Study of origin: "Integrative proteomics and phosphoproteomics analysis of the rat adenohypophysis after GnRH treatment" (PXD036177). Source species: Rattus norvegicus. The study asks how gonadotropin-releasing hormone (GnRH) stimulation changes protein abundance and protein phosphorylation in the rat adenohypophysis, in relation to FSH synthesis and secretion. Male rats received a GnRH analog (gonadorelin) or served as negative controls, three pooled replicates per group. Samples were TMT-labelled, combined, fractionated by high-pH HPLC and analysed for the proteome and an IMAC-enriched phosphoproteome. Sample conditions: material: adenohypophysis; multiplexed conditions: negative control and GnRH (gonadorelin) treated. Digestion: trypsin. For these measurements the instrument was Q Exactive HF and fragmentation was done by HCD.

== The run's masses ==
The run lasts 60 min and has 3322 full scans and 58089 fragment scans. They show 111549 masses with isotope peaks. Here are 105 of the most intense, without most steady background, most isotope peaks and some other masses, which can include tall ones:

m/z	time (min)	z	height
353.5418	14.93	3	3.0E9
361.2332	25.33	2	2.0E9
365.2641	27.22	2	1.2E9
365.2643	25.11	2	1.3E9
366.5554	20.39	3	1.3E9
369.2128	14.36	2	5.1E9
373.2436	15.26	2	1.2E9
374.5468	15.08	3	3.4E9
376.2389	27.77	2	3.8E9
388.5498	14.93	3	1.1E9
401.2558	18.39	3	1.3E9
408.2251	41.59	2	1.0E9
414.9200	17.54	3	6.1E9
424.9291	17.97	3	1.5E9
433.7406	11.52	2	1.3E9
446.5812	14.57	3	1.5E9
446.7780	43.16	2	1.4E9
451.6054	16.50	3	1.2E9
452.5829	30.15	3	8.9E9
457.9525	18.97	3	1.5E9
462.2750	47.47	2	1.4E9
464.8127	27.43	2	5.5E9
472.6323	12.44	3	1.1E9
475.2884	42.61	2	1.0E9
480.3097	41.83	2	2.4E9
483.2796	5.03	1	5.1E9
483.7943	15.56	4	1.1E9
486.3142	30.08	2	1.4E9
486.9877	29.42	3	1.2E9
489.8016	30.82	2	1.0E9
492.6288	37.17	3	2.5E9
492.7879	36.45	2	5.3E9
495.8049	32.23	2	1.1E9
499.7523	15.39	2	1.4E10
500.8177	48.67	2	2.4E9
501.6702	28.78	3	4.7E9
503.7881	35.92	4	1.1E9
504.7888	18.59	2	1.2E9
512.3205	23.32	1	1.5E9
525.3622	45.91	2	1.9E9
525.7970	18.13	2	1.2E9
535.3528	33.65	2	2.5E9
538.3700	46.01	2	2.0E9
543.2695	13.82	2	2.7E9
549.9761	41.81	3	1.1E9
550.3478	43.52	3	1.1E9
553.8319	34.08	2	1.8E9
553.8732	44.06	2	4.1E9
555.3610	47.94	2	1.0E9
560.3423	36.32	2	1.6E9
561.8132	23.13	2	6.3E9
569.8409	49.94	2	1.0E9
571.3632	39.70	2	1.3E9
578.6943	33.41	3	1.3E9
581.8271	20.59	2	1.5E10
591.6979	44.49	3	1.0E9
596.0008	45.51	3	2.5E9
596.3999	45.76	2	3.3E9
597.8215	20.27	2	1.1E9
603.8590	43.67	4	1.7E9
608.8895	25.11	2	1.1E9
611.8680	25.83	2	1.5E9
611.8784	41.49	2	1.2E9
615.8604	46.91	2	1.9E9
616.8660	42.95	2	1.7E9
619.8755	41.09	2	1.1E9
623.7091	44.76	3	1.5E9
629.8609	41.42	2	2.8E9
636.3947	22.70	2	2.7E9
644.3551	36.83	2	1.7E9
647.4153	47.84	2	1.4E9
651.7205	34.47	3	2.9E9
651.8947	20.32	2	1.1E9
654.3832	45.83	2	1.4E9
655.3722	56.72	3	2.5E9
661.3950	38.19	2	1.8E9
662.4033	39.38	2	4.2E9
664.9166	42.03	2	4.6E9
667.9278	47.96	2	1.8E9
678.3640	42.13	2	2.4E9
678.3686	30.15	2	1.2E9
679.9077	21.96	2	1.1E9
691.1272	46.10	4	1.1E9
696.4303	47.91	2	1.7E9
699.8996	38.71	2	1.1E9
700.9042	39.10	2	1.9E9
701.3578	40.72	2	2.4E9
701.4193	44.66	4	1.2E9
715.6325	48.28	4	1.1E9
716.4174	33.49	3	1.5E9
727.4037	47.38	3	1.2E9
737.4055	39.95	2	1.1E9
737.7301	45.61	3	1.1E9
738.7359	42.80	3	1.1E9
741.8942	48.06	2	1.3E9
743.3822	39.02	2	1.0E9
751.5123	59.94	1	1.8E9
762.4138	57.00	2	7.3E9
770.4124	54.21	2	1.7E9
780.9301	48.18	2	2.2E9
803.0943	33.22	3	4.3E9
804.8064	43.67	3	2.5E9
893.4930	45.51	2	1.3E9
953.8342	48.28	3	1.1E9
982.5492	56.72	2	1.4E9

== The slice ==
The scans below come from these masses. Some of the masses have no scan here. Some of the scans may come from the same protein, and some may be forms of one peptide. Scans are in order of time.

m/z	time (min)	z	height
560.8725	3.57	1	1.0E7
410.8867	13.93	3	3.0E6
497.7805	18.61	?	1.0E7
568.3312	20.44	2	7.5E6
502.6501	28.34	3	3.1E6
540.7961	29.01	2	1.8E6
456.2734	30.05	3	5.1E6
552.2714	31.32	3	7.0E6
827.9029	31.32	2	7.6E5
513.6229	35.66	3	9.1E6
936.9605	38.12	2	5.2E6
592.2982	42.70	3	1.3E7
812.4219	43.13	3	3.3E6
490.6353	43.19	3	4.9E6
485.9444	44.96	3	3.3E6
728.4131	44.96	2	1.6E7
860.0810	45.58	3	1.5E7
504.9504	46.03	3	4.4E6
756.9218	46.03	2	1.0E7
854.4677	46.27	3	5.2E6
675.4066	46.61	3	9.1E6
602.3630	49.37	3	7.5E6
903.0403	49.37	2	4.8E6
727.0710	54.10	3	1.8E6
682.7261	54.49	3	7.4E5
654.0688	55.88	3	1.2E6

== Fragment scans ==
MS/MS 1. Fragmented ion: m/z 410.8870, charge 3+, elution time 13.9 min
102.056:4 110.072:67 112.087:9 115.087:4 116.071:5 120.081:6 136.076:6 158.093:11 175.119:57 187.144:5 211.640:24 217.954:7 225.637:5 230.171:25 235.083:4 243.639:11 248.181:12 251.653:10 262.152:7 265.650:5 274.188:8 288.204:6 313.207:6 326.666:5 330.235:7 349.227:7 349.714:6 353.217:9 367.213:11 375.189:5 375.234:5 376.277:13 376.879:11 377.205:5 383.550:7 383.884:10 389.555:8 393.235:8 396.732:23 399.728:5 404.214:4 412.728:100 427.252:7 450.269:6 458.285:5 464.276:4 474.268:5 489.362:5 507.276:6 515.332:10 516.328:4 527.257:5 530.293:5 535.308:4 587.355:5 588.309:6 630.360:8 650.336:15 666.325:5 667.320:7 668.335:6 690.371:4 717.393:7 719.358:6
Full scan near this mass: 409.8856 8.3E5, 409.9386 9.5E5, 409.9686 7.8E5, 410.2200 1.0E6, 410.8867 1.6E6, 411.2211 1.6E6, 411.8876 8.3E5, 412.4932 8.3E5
Ions assigned: [(175.119, "y1 +R"), (288.204, "y2 +L"), (515.332, "y4 +NL"), (630.360, "y5 +D"), (717.393, "y6 +S"), (377.205, "b1 +[TMT6plex]-M[Oxidation]"), (158.093, "y1-NH3"), (450.269, "b2-CH4SO"), (389.555, "parent-CH4SO^3+"), (110.072, "H immonium"), (112.087, "R-NH3 immonium"), (230.171, "whole tag")]
Top hit: [TMT6plex]-M[Oxidation]HSDNLLR (0.99)

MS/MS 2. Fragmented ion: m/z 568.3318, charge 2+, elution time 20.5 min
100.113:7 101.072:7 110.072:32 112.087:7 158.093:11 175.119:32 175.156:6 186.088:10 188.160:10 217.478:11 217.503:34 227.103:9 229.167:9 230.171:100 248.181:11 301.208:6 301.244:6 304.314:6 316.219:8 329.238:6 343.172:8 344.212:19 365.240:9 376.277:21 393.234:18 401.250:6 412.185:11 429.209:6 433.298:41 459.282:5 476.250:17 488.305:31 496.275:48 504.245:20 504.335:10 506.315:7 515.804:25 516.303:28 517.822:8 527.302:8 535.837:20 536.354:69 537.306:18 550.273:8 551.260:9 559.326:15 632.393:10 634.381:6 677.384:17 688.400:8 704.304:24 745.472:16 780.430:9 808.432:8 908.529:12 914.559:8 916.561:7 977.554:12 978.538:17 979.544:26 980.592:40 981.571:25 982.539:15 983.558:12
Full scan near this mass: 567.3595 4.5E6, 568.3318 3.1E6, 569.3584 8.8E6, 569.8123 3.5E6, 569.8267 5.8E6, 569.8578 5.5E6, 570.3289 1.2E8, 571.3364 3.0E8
Ions assigned: [(175.119, "y1 +R"), (459.282, "y3 +RQ"), (516.303, "y4 +G"), (344.212, "b1 +[TMT6plex]-N"), (677.384, "b4 +YIG"), (158.093, "y1-NH3"), (316.219, "a1"), (559.326, "parent-H2O^2+"), (101.072, "Q immonium"), (112.087, "R-NH3 immonium"), (230.171, "whole tag")]
Top hit: [TMT6plex]-NYIGRQR (0.30)

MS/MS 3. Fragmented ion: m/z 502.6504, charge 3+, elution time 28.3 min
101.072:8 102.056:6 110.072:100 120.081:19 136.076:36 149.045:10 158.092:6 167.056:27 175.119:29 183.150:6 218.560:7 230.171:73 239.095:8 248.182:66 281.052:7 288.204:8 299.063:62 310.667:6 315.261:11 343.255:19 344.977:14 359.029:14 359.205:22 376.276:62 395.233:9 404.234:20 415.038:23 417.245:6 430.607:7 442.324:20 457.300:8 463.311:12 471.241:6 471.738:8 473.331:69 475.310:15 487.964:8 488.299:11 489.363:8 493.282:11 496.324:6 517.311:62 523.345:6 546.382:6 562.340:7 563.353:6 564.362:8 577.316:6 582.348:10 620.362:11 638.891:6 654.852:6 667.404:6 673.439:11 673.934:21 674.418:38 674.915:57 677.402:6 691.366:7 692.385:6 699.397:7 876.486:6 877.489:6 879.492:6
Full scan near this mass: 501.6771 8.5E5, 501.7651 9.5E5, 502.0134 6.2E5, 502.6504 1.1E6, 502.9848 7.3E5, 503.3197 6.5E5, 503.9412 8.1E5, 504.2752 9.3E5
Ions assigned: none
Top hit: not identified

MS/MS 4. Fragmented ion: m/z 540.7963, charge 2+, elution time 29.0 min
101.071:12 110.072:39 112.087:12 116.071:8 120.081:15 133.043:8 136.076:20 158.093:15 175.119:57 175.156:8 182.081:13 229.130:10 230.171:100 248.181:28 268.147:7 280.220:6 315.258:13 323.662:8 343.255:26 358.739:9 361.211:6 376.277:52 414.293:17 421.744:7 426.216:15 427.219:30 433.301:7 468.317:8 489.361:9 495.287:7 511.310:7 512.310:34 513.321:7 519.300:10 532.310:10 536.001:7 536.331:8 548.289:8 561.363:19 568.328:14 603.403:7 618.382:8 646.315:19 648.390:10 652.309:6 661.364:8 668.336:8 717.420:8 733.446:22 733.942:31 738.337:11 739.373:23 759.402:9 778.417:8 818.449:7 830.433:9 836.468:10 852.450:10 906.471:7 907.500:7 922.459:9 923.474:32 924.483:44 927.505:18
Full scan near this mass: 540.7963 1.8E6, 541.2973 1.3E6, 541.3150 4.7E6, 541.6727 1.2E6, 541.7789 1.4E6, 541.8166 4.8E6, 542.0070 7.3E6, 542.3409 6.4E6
Ions assigned: [(175.119, "y1 +R"), (738.337, "y6"), (343.255, "b1 +[TMT6plex]-L"), (414.293, "b2 +A"), (561.363, "b3 +F"), (618.382, "b4 +G"), (778.417, "b5 +C[Carbamidomethyl]"), (906.471, "b6 +Q"), (158.093, "y1-NH3"), (315.258, "a1"), (101.071, "Q immonium"), (112.087, "R-NH3 immonium"), (120.081, "F immonium"), (133.043, "C(cam) immonium"), (230.171, "whole tag")]
Top hit: [TMT6plex]-LAFGC[Carbamidomethyl]QR (0.99)
Further peaks fit a co-eluting peptide: [TMT6plex]-LAFSSTAR [z=2] - b4 648.390, y6 668.336, y7 739.373, b6 836.468

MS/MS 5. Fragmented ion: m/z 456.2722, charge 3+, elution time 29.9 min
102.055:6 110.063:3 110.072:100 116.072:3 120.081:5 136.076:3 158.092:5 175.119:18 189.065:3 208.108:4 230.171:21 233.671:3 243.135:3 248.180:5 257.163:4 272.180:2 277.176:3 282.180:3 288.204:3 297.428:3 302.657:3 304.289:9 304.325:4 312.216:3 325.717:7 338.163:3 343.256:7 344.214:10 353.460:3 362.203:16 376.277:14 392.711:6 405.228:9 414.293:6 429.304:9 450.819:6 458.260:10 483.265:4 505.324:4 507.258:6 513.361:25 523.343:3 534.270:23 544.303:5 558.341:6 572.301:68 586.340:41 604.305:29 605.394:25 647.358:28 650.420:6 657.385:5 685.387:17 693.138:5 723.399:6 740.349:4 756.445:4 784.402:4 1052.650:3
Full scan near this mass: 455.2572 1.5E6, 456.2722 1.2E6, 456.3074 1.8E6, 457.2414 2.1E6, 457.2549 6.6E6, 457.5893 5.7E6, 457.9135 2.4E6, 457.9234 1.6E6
Ions assigned: [(175.119, "y1 +R"), (507.258, "y5"), (604.305, "y6 +P"), (302.657, "y6^2+"), (343.256, "b1 +[TMT6plex]-L"), (414.293, "b2 +A"), (513.361, "b3 +V"), (650.420, "b4 +H"), (325.717, "b4^2+"), (158.092, "y1-NH3"), (110.072, "H immonium"), (230.171, "whole tag")]
Top hit: [TMT6plex]-LAVHLPSSSAR (0.85)
Further peaks fit a co-eluting peptide: [TMT6plex]-NLEHLEMVR [z=3] - y3 405.228, y4 534.270, b3 586.340, y5 647.358, b4 723.399

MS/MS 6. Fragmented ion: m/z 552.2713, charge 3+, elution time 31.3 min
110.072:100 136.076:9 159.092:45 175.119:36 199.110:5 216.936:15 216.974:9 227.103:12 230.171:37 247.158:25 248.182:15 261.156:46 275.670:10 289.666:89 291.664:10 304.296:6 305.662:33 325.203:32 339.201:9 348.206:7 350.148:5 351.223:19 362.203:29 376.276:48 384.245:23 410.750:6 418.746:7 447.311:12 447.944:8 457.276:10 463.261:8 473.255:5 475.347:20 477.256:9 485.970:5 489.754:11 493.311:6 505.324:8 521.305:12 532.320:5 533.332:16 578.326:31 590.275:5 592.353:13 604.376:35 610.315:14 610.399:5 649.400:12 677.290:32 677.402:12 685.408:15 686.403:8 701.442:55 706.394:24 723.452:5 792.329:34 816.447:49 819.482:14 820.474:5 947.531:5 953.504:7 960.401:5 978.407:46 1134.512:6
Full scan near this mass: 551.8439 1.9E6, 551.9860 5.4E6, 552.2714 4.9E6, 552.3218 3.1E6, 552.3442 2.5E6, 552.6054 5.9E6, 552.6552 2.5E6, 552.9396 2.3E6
Ions assigned: [(175.119, "y1 +R"), (590.275, "y4 +NWD"), (792.329, "y6 +DS"), (978.407, "y7 +W"), (384.245, "b2 +[TMT6plex]-PG"), (521.305, "b3 +H"), (261.156, "b3^2+"), (578.326, "b4 +G"), (289.666, "b4^2+"), (677.402, "b5 +V"), (339.201, "b5^2+"), (489.754, "b7^2+ +WD"), (960.401, "y7-H2O"), (493.311, "a3"), (649.400, "a5"), (110.072, "H immonium"), (159.092, "W immonium"), (230.171, "whole tag")]
Top hit: [TMT6plex]-PGHGVWDSNWDR (0.99)

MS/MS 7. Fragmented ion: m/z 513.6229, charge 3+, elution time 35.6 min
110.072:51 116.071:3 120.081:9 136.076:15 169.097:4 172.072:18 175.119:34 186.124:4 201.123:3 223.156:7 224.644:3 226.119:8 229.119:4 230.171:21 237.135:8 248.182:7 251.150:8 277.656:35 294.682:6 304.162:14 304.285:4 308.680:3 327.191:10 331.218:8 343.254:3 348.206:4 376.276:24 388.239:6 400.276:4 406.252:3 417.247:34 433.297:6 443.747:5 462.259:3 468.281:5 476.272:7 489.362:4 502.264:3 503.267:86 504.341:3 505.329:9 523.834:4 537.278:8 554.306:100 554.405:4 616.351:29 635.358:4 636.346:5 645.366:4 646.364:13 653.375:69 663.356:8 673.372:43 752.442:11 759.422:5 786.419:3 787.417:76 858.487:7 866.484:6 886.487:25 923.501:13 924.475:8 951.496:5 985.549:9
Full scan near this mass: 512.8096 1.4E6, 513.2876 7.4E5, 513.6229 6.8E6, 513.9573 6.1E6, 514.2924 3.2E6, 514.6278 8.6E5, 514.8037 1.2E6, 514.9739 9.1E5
Ions assigned: [(175.119, "y1 +R"), (304.162, "y2 +E"), (417.247, "y3 +I"), (554.306, "y4 +H"), (277.656, "y4^2+"), (653.375, "y5 +V"), (327.191, "y5^2+"), (752.442, "y6 +V"), (866.484, "y7 +N"), (923.501, "y8 +G"), (462.259, "y8^2+"), (331.218, "b1 +[TMT6plex]-T"), (388.239, "b2 +G"), (503.267, "b3 +N[Deamidated]"), (616.351, "b4 +L"), (673.372, "b5 +G"), (787.417, "b6 +N"), (886.487, "b7 +V"), (985.549, "b8 +V"), (537.278, "y4-NH3"), (635.358, "y5-H2O"), (636.346, "y5-NH3"), (759.422, "a6"), (858.487, "a7"), (172.072, "internal GN"), (201.123, "internal N[Deamidated]L-CO"), (223.156, "internal HI-CO"), (229.119, "internal N[Deamidated]L"), (237.135, "internal VH"), (251.150, "internal HI"), (110.072, "H immonium"), (230.171, "whole tag")]
Top hit: [TMT6plex]-TGN[Deamidated]LGNVVHIER (0.99)

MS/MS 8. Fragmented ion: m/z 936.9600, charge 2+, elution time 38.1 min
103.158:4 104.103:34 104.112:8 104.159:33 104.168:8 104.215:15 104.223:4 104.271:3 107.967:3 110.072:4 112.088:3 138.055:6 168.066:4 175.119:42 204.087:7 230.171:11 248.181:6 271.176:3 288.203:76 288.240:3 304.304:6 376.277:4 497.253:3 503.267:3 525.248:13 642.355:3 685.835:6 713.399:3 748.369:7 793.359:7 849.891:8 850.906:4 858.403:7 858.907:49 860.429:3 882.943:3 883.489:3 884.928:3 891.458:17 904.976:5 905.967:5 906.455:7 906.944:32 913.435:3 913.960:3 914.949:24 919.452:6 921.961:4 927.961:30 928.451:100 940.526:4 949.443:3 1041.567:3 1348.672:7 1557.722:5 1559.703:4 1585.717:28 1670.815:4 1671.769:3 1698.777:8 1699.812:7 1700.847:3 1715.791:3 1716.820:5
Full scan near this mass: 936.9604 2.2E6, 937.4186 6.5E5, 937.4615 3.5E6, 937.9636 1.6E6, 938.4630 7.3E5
Ions assigned: none
Top hit: no confident match

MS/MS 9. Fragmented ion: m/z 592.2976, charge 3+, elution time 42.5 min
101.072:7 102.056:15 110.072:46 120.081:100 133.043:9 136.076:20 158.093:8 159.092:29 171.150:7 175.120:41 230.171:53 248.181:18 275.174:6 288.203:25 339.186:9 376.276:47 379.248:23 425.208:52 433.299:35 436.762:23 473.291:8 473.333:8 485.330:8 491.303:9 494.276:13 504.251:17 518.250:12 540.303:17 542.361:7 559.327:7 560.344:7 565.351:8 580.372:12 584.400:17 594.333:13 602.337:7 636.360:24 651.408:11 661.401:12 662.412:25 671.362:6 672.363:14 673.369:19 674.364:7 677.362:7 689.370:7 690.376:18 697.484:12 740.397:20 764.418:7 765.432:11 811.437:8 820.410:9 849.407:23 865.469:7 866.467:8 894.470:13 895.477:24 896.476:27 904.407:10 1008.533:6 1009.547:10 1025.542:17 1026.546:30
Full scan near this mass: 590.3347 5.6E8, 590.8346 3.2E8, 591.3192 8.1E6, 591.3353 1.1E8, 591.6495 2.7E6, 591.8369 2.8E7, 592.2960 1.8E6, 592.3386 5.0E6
Ions assigned: [(376.276, "y1 +K[TMT6plex]"), (433.299, "y2 +G"), (740.397, "y4 +FC[Carbamidomethyl]"), (540.303, "b2 +[TMT6plex]-FY"), (677.362, "b3 +H"), (339.186, "b3^2+"), (849.407, "b5 +GD"), (425.208, "b5^2+"), (518.250, "b6^2+ +W"), (110.072, "H immonium"), (120.081, "F immonium"), (133.043, "C(cam) immonium"), (136.076, "Y immonium"), (159.092, "W immonium"), (230.171, "whole tag")]
Top hit: [TMT6plex]-FYHGDWFC[Carbamidomethyl]GK[TMT6plex] (0.98)

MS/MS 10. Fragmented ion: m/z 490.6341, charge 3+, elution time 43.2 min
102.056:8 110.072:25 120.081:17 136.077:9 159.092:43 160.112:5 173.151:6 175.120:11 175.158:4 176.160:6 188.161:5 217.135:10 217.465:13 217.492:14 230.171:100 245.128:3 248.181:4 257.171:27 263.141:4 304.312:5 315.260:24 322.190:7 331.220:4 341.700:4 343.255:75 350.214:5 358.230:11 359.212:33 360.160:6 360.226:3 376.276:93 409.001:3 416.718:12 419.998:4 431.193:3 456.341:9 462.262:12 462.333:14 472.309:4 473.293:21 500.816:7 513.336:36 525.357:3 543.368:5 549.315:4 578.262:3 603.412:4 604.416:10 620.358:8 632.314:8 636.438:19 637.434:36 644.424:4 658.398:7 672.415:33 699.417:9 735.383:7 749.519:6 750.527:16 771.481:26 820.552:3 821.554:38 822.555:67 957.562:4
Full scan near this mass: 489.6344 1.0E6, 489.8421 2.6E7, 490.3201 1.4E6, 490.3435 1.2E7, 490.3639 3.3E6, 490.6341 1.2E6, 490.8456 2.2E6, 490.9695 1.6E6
Ions assigned: [(376.276, "y1 +K[TMT6plex]"), (513.336, "y2 +H"), (257.171, "y2^2+"), (699.417, "y3 +W"), (350.214, "y3^2+"), (343.255, "b1 +[TMT6plex]-L"), (456.341, "b2 +I"), (543.368, "b3 +S"), (672.415, "b4 +E"), (771.481, "b5 +V"), (957.562, "b6 +W"), (341.700, "y3-NH3^2+"), (525.357, "b3-H2O"), (315.260, "a1"), (644.424, "a4"), (102.056, "E immonium"), (110.072, "H immonium"), (159.092, "W immonium"), (230.171, "whole tag")]
Top hit: [TMT6plex]-LISEVWHK[TMT6plex] (0.99)

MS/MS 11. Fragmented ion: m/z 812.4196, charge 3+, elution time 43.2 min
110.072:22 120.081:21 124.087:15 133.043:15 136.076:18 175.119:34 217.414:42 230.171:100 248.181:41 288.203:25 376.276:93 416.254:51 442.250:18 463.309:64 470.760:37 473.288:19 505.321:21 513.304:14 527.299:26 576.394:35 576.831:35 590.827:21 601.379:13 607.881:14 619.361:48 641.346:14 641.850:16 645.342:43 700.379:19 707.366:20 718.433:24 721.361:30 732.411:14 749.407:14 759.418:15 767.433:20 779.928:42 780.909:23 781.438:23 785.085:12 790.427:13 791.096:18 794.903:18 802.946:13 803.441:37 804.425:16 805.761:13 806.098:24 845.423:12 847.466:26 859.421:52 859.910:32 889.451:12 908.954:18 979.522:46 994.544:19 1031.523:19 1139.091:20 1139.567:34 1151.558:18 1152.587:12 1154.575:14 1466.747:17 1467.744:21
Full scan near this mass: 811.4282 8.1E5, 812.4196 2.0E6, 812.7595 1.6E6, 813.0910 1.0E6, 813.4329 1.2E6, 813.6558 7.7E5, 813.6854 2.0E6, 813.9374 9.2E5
Ions assigned: [(376.276, "y1 +K[TMT6plex]"), (505.321, "y2 +E"), (619.361, "y3 +N"), (718.433, "y4 +V"), (847.466, "y5 +E"), (1154.575, "y7 +C[Carbamidomethyl]F"), (416.254, "b3^2+ +[TMT6plex]-EK[TMT6plex]D"), (994.544, "b4 +Y"), (590.827, "b5^2+ +W"), (641.346, "b6^2+ +T"), (721.361, "b7^2+ +C[Carbamidomethyl]"), (794.903, "b8^2+ +F"), (859.421, "b9^2+ +E"), (908.954, "b10^2+ +V"), (120.081, "F immonium"), (133.043, "C(cam) immonium"), (136.076, "Y immonium"), (230.171, "whole tag"), (641.850, "b6^2+ iso1")]
Top hit: [TMT6plex]-EK[TMT6plex]DYWTC[Carbamidomethyl]FEVNEK[TMT6plex] (0.90)

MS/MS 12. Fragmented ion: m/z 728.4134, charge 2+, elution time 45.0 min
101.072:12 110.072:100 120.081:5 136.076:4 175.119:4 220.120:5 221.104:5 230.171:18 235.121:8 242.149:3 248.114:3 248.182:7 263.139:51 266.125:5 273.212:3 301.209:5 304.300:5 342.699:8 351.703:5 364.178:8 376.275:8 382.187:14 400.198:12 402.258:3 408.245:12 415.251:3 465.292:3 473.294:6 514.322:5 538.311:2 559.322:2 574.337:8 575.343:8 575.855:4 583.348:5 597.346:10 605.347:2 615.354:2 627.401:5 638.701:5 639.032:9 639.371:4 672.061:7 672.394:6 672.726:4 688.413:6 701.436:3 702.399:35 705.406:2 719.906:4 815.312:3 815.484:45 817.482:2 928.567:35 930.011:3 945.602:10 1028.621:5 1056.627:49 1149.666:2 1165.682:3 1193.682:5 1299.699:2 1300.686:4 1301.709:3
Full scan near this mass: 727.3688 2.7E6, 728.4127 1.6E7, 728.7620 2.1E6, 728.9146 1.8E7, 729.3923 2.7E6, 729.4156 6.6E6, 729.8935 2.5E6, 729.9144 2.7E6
Ions assigned: [(263.139, "y2 +PF"), (400.198, "y3 +H"), (301.209, "b1 +[TMT6plex]-A"), (402.258, "b2 +T"), (473.294, "b3 +A"), (574.337, "b4 +T"), (702.399, "b5 +Q"), (815.484, "b6 +L"), (928.567, "b7 +L"), (1056.627, "b8 +Q"), (1193.682, "b9 +H"), (597.346, "b9^2+"), (382.187, "y3-H2O"), (273.212, "a1"), (719.906, "parent-NH3^2+"), (235.121, "internal HP"), (242.149, "internal QL"), (266.125, "internal QH"), (101.072, "Q immonium"), (110.072, "H immonium"), (120.081, "F immonium"), (230.171, "whole tag")]
Top hit: [TMT6plex]-ATATQLLQHPF (0.99)

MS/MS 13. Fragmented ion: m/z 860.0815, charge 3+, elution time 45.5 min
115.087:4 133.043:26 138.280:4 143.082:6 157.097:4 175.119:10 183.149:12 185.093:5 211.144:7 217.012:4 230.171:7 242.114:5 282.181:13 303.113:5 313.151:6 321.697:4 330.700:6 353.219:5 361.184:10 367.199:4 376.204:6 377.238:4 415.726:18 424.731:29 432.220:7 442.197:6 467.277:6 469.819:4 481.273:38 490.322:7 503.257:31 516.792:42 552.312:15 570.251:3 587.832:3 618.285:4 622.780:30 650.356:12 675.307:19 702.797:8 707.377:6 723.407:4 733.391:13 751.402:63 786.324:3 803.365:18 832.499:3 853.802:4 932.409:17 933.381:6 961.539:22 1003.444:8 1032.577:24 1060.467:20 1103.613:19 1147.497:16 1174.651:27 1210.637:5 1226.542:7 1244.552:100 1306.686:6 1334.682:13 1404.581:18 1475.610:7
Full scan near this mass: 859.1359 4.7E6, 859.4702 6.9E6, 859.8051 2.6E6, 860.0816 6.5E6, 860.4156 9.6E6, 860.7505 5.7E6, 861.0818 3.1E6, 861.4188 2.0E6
Ions assigned: [(175.119, "y1 +R"), (361.184, "y3 +GE"), (432.220, "y4 +A"), (503.257, "y5 +A"), (618.285, "y6 +D"), (675.307, "y7 +G"), (803.365, "y8 +Q"), (932.409, "y9 +E"), (1003.444, "y10 +A"), (1060.467, "y11 +G"), (1147.497, "y12 +S"), (1244.552, "y13 +P"), (622.780, "y13^2+"), (1404.581, "y14 +C[Carbamidomethyl]"), (702.797, "y14^2+"), (1475.610, "y15 +A"), (377.238, "b1 +[TMT6plex]-F"), (490.322, "b2 +L"), (650.356, "b3 +C[Carbamidomethyl]"), (751.402, "b4 +T"), (961.539, "b6 +PL"), (1032.577, "b7 +A"), (1103.613, "b8 +A"), (1174.651, "b9 +A"), (1334.682, "b10 +C[Carbamidomethyl]"), (1226.542, "y13-H2O"), (733.391, "b4-H2O"), (723.407, "a4"), (1306.686, "a10"), (115.087, "internal AA-CO"), (143.082, "internal AA"), (157.097, "internal PS-CO"), (183.149, "internal PL-CO"), (185.093, "internal PS"), (211.144, "internal PL"), (242.114, "internal PSG"), (282.181, "internal PLA"), (303.113, "internal AAC[Carbamidomethyl]"), (313.151, "internal PSGA"), (353.219, "internal PLAA"), (442.197, "internal PSGAE"), (570.251, "internal PSGAEQ"), (133.043, "C(cam) immonium"), (230.171, "whole tag")]
Top hit: [TMT6plex]-FLC[Carbamidomethyl]TPLAAAC[Carbamidomethyl]PSGAEQGDAAGER (0.99)

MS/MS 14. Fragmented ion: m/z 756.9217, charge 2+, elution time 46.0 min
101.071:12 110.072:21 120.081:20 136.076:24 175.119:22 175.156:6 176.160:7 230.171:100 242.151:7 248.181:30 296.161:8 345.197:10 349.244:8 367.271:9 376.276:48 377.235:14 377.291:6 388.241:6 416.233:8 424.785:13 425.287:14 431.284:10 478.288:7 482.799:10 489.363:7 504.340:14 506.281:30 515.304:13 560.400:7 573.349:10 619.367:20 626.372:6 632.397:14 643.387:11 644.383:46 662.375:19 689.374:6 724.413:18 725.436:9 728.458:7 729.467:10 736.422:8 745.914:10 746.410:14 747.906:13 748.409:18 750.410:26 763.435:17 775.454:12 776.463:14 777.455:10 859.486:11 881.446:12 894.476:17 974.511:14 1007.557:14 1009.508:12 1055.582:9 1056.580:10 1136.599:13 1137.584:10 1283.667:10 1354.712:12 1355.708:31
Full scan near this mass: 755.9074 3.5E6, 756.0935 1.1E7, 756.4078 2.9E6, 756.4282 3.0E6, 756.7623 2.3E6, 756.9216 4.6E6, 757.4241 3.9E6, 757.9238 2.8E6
Ions assigned: [(376.276, "y1 +K[TMT6plex]"), (504.340, "y2 +Q"), (632.397, "y3 +Q"), (763.435, "y4 +M"), (894.476, "y5 +M"), (1007.557, "y6 +L"), (1136.599, "y7 +E"), (377.235, "b1 +[TMT6plex]-F"), (506.281, "b2 +E"), (619.367, "b3 +L"), (750.410, "b4 +M"), (881.446, "b5 +M"), (1009.508, "b6 +Q"), (1137.584, "b7 +Q"), (746.410, "y4-NH3"), (349.244, "a1"), (478.288, "a2"), (747.906, "parent-H2O^2+"), (748.409, "parent-NH3^2+"), (101.071, "Q immonium"), (120.081, "F immonium"), (230.171, "whole tag")]
Top hit: [TMT6plex]-FELMMQQK[TMT6plex] (0.99)

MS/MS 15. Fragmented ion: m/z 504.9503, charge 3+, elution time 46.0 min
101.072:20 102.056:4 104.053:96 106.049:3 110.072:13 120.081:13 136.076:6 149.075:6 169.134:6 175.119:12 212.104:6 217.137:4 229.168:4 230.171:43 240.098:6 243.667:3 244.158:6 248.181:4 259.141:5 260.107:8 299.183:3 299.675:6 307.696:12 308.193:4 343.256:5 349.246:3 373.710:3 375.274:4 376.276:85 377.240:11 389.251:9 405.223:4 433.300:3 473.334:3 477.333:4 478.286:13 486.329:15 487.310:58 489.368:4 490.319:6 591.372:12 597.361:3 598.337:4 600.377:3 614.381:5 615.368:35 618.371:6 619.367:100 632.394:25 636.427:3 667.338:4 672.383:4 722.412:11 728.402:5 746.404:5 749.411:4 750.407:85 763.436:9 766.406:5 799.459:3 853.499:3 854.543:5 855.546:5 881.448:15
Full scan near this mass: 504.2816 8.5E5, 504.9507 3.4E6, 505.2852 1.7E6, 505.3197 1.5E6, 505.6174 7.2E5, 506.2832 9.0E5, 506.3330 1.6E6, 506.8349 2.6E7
The same neutral mass as scan 14, in a different charge state and at about the same time. The peaks in common include that scan's b1, b3, b4, b5, y1, y3 and y4.
Ions assigned: [(376.276, "y1 +K[TMT6plex]"), (632.394, "y3 +QQ"), (763.436, "y4 +M"), (377.240, "b1 +[TMT6plex]-F"), (619.367, "b3 +EL"), (750.407, "b4 +M"), (881.448, "b5 +M"), (487.310, "y2-NH3"), (244.158, "y2-NH3^2+"), (614.381, "y3-H2O"), (615.368, "y3-NH3"), (746.404, "y4-NH3"), (373.710, "y4-NH3^2+"), (349.246, "a1"), (478.286, "a2"), (591.372, "a3"), (722.412, "a4"), (260.107, "internal MQ"), (101.072, "Q immonium"), (102.056, "E immonium"), (104.053, "M immonium"), (120.081, "F immonium"), (230.171, "whole tag")]
Top hit: [TMT6plex]-FELMMQQK[TMT6plex] (0.95)

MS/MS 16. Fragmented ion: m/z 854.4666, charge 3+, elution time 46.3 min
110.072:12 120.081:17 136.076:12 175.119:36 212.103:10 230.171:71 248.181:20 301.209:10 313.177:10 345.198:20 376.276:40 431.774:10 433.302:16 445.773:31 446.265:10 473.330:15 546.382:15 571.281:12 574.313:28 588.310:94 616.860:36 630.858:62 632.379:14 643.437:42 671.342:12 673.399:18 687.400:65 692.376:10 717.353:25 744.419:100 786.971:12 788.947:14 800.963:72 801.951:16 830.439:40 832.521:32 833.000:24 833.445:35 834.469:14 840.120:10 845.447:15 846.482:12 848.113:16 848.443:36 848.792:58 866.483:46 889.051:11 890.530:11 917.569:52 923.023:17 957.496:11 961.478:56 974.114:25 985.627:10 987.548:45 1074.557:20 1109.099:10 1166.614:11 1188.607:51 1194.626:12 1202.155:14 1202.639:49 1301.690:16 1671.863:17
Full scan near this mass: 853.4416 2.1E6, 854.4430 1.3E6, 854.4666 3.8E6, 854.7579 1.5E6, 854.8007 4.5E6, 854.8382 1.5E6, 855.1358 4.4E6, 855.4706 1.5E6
Ions assigned: [(175.119, "y1 +R"), (588.310, "y5"), (717.353, "y6 +E"), (830.439, "y7 +I"), (961.478, "y8 +M"), (1074.557, "y9 +I"), (1188.607, "y10 +N"), (1301.690, "y11 +I"), (1671.863, "y14 +PC[Carbamidomethyl]L"), (1109.099, "y17^2+ +TSK[TMT6plex]"), (345.198, "b1 +[TMT6plex]-D"), (890.530, "b4 +TSK[TMT6plex]"), (445.773, "b4^2+"), (574.313, "b6^2+ +PC[Carbamidomethyl]"), (630.858, "b7^2+ +L"), (687.400, "b8^2+ +I"), (744.419, "b9^2+ +N"), (800.963, "b10^2+ +I"), (866.483, "b11^2+ +M"), (923.023, "b12^2+ +I"), (987.548, "b13^2+ +E"), (571.281, "y5-NH3"), (848.792, "parent-NH3^3+"), (230.171, "whole tag")]
Top hit: [TMT6plex]-DTSK[TMT6plex]PC[Carbamidomethyl]LINIMIEPQSTR (0.99)

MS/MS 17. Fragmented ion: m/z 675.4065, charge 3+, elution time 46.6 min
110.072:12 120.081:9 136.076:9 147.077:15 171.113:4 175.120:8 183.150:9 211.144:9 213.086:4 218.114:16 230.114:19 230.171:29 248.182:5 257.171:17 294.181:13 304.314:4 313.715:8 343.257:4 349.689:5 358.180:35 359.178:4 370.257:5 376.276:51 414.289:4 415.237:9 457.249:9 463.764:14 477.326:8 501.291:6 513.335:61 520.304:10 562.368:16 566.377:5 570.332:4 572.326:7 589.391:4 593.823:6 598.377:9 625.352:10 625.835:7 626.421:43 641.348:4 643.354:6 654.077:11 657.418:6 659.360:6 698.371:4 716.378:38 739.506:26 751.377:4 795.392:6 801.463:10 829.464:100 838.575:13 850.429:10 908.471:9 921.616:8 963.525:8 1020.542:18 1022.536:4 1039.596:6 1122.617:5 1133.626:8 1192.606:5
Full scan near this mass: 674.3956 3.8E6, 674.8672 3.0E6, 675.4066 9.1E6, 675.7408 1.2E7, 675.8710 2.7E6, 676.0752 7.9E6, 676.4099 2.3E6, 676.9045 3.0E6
Ions assigned: [(376.276, "y1 +K[TMT6plex]"), (513.335, "y2 +H"), (257.171, "y2^2+"), (626.421, "y3 +I"), (313.715, "y3^2+"), (739.506, "y4 +I"), (370.257, "y4^2+"), (838.575, "y5 +V"), (598.377, "y8^2+ +PLM[Oxidation]"), (501.291, "b3 +[TMT6plex]-EAA"), (572.326, "b4 +A"), (659.360, "b5 +S"), (716.378, "b6 +G"), (829.464, "b7 +L"), (1039.596, "b9 +PL"), (921.616, "y6-CH4SO"), (566.377, "y8-CH4SO^2+"), (641.348, "b5-H2O"), (698.371, "b6-H2O"), (654.077, "parent-CH4SO^3+"), (171.113, "internal GL"), (183.150, "internal LP-CO"), (211.144, "internal LP"), (230.114, "internal AAS"), (358.180, "internal PLM[Oxidation]"), (457.249, "internal PLM[Oxidation]V"), (570.332, "internal PLM[Oxidation]VI"), (110.072, "H immonium"), (230.171, "whole tag")]
Top hit: [TMT6plex]-EAAASGLPLM[Oxidation]VIIHK[TMT6plex] (0.99)

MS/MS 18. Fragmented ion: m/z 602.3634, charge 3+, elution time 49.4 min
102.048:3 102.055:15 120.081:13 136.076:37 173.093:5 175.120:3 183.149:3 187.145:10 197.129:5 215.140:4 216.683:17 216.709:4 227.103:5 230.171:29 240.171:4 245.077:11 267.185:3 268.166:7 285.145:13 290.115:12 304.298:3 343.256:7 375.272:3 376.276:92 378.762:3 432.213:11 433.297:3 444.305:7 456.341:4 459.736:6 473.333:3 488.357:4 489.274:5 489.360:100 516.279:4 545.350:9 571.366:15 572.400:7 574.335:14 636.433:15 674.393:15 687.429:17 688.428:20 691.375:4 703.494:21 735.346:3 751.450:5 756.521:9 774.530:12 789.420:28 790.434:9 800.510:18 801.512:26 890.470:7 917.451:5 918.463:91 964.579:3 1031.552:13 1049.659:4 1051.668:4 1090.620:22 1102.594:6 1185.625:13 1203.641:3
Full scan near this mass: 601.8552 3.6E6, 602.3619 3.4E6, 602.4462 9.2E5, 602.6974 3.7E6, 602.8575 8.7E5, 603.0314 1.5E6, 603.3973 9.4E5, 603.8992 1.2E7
Ions assigned: [(376.276, "y1 +K[TMT6plex]"), (489.360, "y2 +L"), (703.494, "y4 +TI"), (774.530, "y5 +A"), (444.305, "b2 +[TMT6plex]-TL"), (545.350, "b3 +T"), (674.393, "b4 +E"), (789.420, "b5 +D"), (918.463, "b6 +E"), (1031.552, "b7 +I"), (1102.594, "b8 +A"), (1203.641, "b9 +T"), (756.521, "y5-H2O"), (378.762, "y5-H2O^2+"), (1185.625, "b9-H2O"), (890.470, "a6"), (173.093, "internal AT"), (187.145, "internal LT-CO"), (197.129, "internal LT-H2O"), (215.140, "internal LT"), (245.077, "internal ED"), (102.055, "E immonium"), (230.171, "whole tag")]
Top hit: [TMT6plex]-TLTEDEIATILK[TMT6plex] (0.98)

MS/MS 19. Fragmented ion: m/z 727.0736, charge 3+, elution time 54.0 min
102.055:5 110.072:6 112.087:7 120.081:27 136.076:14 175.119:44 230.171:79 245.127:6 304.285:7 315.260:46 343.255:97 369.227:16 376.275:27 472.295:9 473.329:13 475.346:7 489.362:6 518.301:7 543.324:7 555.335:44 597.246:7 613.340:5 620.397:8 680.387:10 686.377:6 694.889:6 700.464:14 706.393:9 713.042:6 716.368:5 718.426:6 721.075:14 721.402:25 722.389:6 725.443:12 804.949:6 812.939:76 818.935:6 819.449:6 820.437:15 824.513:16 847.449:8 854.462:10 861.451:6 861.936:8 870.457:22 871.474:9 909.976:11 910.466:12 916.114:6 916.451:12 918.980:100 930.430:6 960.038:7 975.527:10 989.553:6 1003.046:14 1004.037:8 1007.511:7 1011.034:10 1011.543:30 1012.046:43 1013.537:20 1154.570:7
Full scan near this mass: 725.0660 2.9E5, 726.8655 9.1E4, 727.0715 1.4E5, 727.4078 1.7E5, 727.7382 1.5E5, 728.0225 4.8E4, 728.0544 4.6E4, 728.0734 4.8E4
Ions assigned: none
Top hit: unidentified

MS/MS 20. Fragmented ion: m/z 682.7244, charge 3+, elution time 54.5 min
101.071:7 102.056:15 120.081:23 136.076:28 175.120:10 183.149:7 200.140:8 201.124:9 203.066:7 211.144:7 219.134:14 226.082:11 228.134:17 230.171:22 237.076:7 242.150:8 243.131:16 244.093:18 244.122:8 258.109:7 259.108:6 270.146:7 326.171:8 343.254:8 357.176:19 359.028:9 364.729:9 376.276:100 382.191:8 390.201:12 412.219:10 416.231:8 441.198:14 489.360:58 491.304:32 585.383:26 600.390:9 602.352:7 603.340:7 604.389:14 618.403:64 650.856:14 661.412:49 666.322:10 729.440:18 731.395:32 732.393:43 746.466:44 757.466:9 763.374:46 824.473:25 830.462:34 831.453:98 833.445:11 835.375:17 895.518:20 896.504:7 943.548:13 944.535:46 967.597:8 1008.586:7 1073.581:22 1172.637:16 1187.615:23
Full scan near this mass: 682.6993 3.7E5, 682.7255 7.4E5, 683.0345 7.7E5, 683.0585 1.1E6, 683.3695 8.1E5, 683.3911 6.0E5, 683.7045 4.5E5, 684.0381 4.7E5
Ions assigned: [(376.276, "y1 +K[TMT6plex]"), (489.360, "y2 +L"), (618.403, "y3 +E"), (746.466, "y4 +Q"), (343.254, "b1 +[TMT6plex]-L"), (603.340, "b3 +EM"), (732.393, "b4 +E"), (831.453, "b5 +V"), (944.535, "b6 +L"), (1073.581, "b7 +E"), (1187.615, "b8 +N"), (600.390, "y3-H2O"), (729.440, "y4-NH3"), (364.729, "y4-H2O^2+"), (200.140, "internal NL-CO"), (226.082, "internal EN-H2O"), (228.134, "internal NL"), (242.150, "internal LQ"), (244.093, "internal EN"), (258.109, "internal QE"), (357.176, "internal LEN"), (101.071, "Q immonium"), (102.056, "E immonium"), (230.171, "whole tag")]
Top hit: [TMT6plex]-LEMEVLENLQELK[TMT6plex] (0.99)

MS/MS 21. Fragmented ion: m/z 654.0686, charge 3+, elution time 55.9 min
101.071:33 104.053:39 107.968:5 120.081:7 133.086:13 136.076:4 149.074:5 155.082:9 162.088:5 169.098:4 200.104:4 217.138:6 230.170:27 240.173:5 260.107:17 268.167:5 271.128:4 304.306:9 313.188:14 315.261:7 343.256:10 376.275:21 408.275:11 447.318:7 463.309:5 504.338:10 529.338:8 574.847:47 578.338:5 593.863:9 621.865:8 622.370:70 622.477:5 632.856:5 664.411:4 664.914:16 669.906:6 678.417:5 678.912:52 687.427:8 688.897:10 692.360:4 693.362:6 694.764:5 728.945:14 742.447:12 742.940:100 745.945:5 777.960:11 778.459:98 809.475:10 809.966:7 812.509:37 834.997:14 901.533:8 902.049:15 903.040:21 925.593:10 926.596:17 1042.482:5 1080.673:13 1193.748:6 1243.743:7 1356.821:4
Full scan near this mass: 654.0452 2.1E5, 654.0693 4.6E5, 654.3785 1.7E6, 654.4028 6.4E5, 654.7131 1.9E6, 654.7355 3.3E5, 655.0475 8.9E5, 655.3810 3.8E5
Ions assigned: [(376.275, "y1 +K[TMT6plex]"), (447.318, "y2 +A"), (504.338, "y3 +G"), (574.847, "y9^2+"), (688.897, "y11^2+ +LD"), (809.475, "y13^2+ +QL"), (343.256, "b1 +[TMT6plex]-I"), (812.509, "b5"), (925.593, "b6 +L"), (315.261, "a1"), (101.071, "Q immonium"), (230.170, "whole tag")]
Top hit: [TMT6plex]-IQLLDLPGIIEGAK[TMT6plex], carrying a sodium ion in place of a proton (+21.982 Da) at an undetermined site (0.90)

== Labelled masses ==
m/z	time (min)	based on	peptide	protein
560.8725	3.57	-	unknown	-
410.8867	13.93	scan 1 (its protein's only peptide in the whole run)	[TMT6plex]-M[Oxidation]HSDNLLR	Pknox2 (rests on one peptide)
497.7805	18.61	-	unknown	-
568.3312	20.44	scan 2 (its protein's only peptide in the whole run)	[TMT6plex]-NYIGRQR (only a guess)	Asb5, if the peptide is right (rests on one peptide)
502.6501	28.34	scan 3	unknown	-
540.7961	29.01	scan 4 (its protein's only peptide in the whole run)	[TMT6plex]-LAFGC[Carbamidomethyl]QR	Prickle1 (rests on one peptide)
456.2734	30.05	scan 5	[TMT6plex]-LAVHLPSSSAR	Usp20
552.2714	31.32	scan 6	[TMT6plex]-PGHGVWDSNWDR	Pgam5
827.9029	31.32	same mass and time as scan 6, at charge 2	[TMT6plex]-PGHGVWDSNWDR	Pgam5
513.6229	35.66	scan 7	[TMT6plex]-TGN[Deamidated]LGNVVHIER	Rpl22l1
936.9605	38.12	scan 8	unknown	-
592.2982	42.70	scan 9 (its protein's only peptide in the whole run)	[TMT6plex]-FYHGDWFC[Carbamidomethyl]GK[TMT6plex]	Smpd2 (rests on one peptide)
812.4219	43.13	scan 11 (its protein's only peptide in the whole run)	[TMT6plex]-EK[TMT6plex]DYWTC[Carbamidomethyl]FEVNEK[TMT6plex]	Arap1 (rests on one peptide)
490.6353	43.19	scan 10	[TMT6plex]-LISEVWHK[TMT6plex]	Usp20
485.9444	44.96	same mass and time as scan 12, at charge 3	[TMT6plex]-ATATQLLQHPF	Stk3
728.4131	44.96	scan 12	[TMT6plex]-ATATQLLQHPF	Stk3
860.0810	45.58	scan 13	[TMT6plex]-FLC[Carbamidomethyl]TPLAAAC[Carbamidomethyl]PSGAEQGDAAGER	Nptxr
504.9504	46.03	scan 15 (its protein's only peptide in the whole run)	[TMT6plex]-FELMMQQK[TMT6plex]	Gbp2 (rests on one peptide)
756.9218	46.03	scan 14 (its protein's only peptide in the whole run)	[TMT6plex]-FELMMQQK[TMT6plex]	Gbp2 (rests on one peptide)
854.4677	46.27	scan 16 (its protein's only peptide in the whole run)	[TMT6plex]-DTSK[TMT6plex]PC[Carbamidomethyl]LINIMIEPQSTR	Hacl1 (rests on one peptide)
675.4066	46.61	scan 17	[TMT6plex]-EAAASGLPLM[Oxidation]VIIHK[TMT6plex]	Txndc12
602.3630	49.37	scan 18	[TMT6plex]-TLTEDEIATILK[TMT6plex]	Stk3
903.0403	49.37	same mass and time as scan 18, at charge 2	[TMT6plex]-TLTEDEIATILK[TMT6plex]	Stk3
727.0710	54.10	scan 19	unknown	-
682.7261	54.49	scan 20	[TMT6plex]-LEMEVLENLQELK[TMT6plex]	Yju2
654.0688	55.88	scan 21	[TMT6plex]-IQLLDLPGIIEGAK[TMT6plex] plus a sodium ion in place of a proton (+21.982 Da), site not determined	Drg1

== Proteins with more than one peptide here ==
- Scans 5 and 10: 2 peptides of Ubiquitin carboxyl-terminal hydrolase (Usp20, A6JU13). These scans cover residues 96-106 and 195-202 of its 915 residues.
- Scans 12 and 18: 2 peptides of Serine/threonine-protein kinase 3 (Stk3, O54748). These scans cover residues 117-128 and 267-277 of its 491 residues.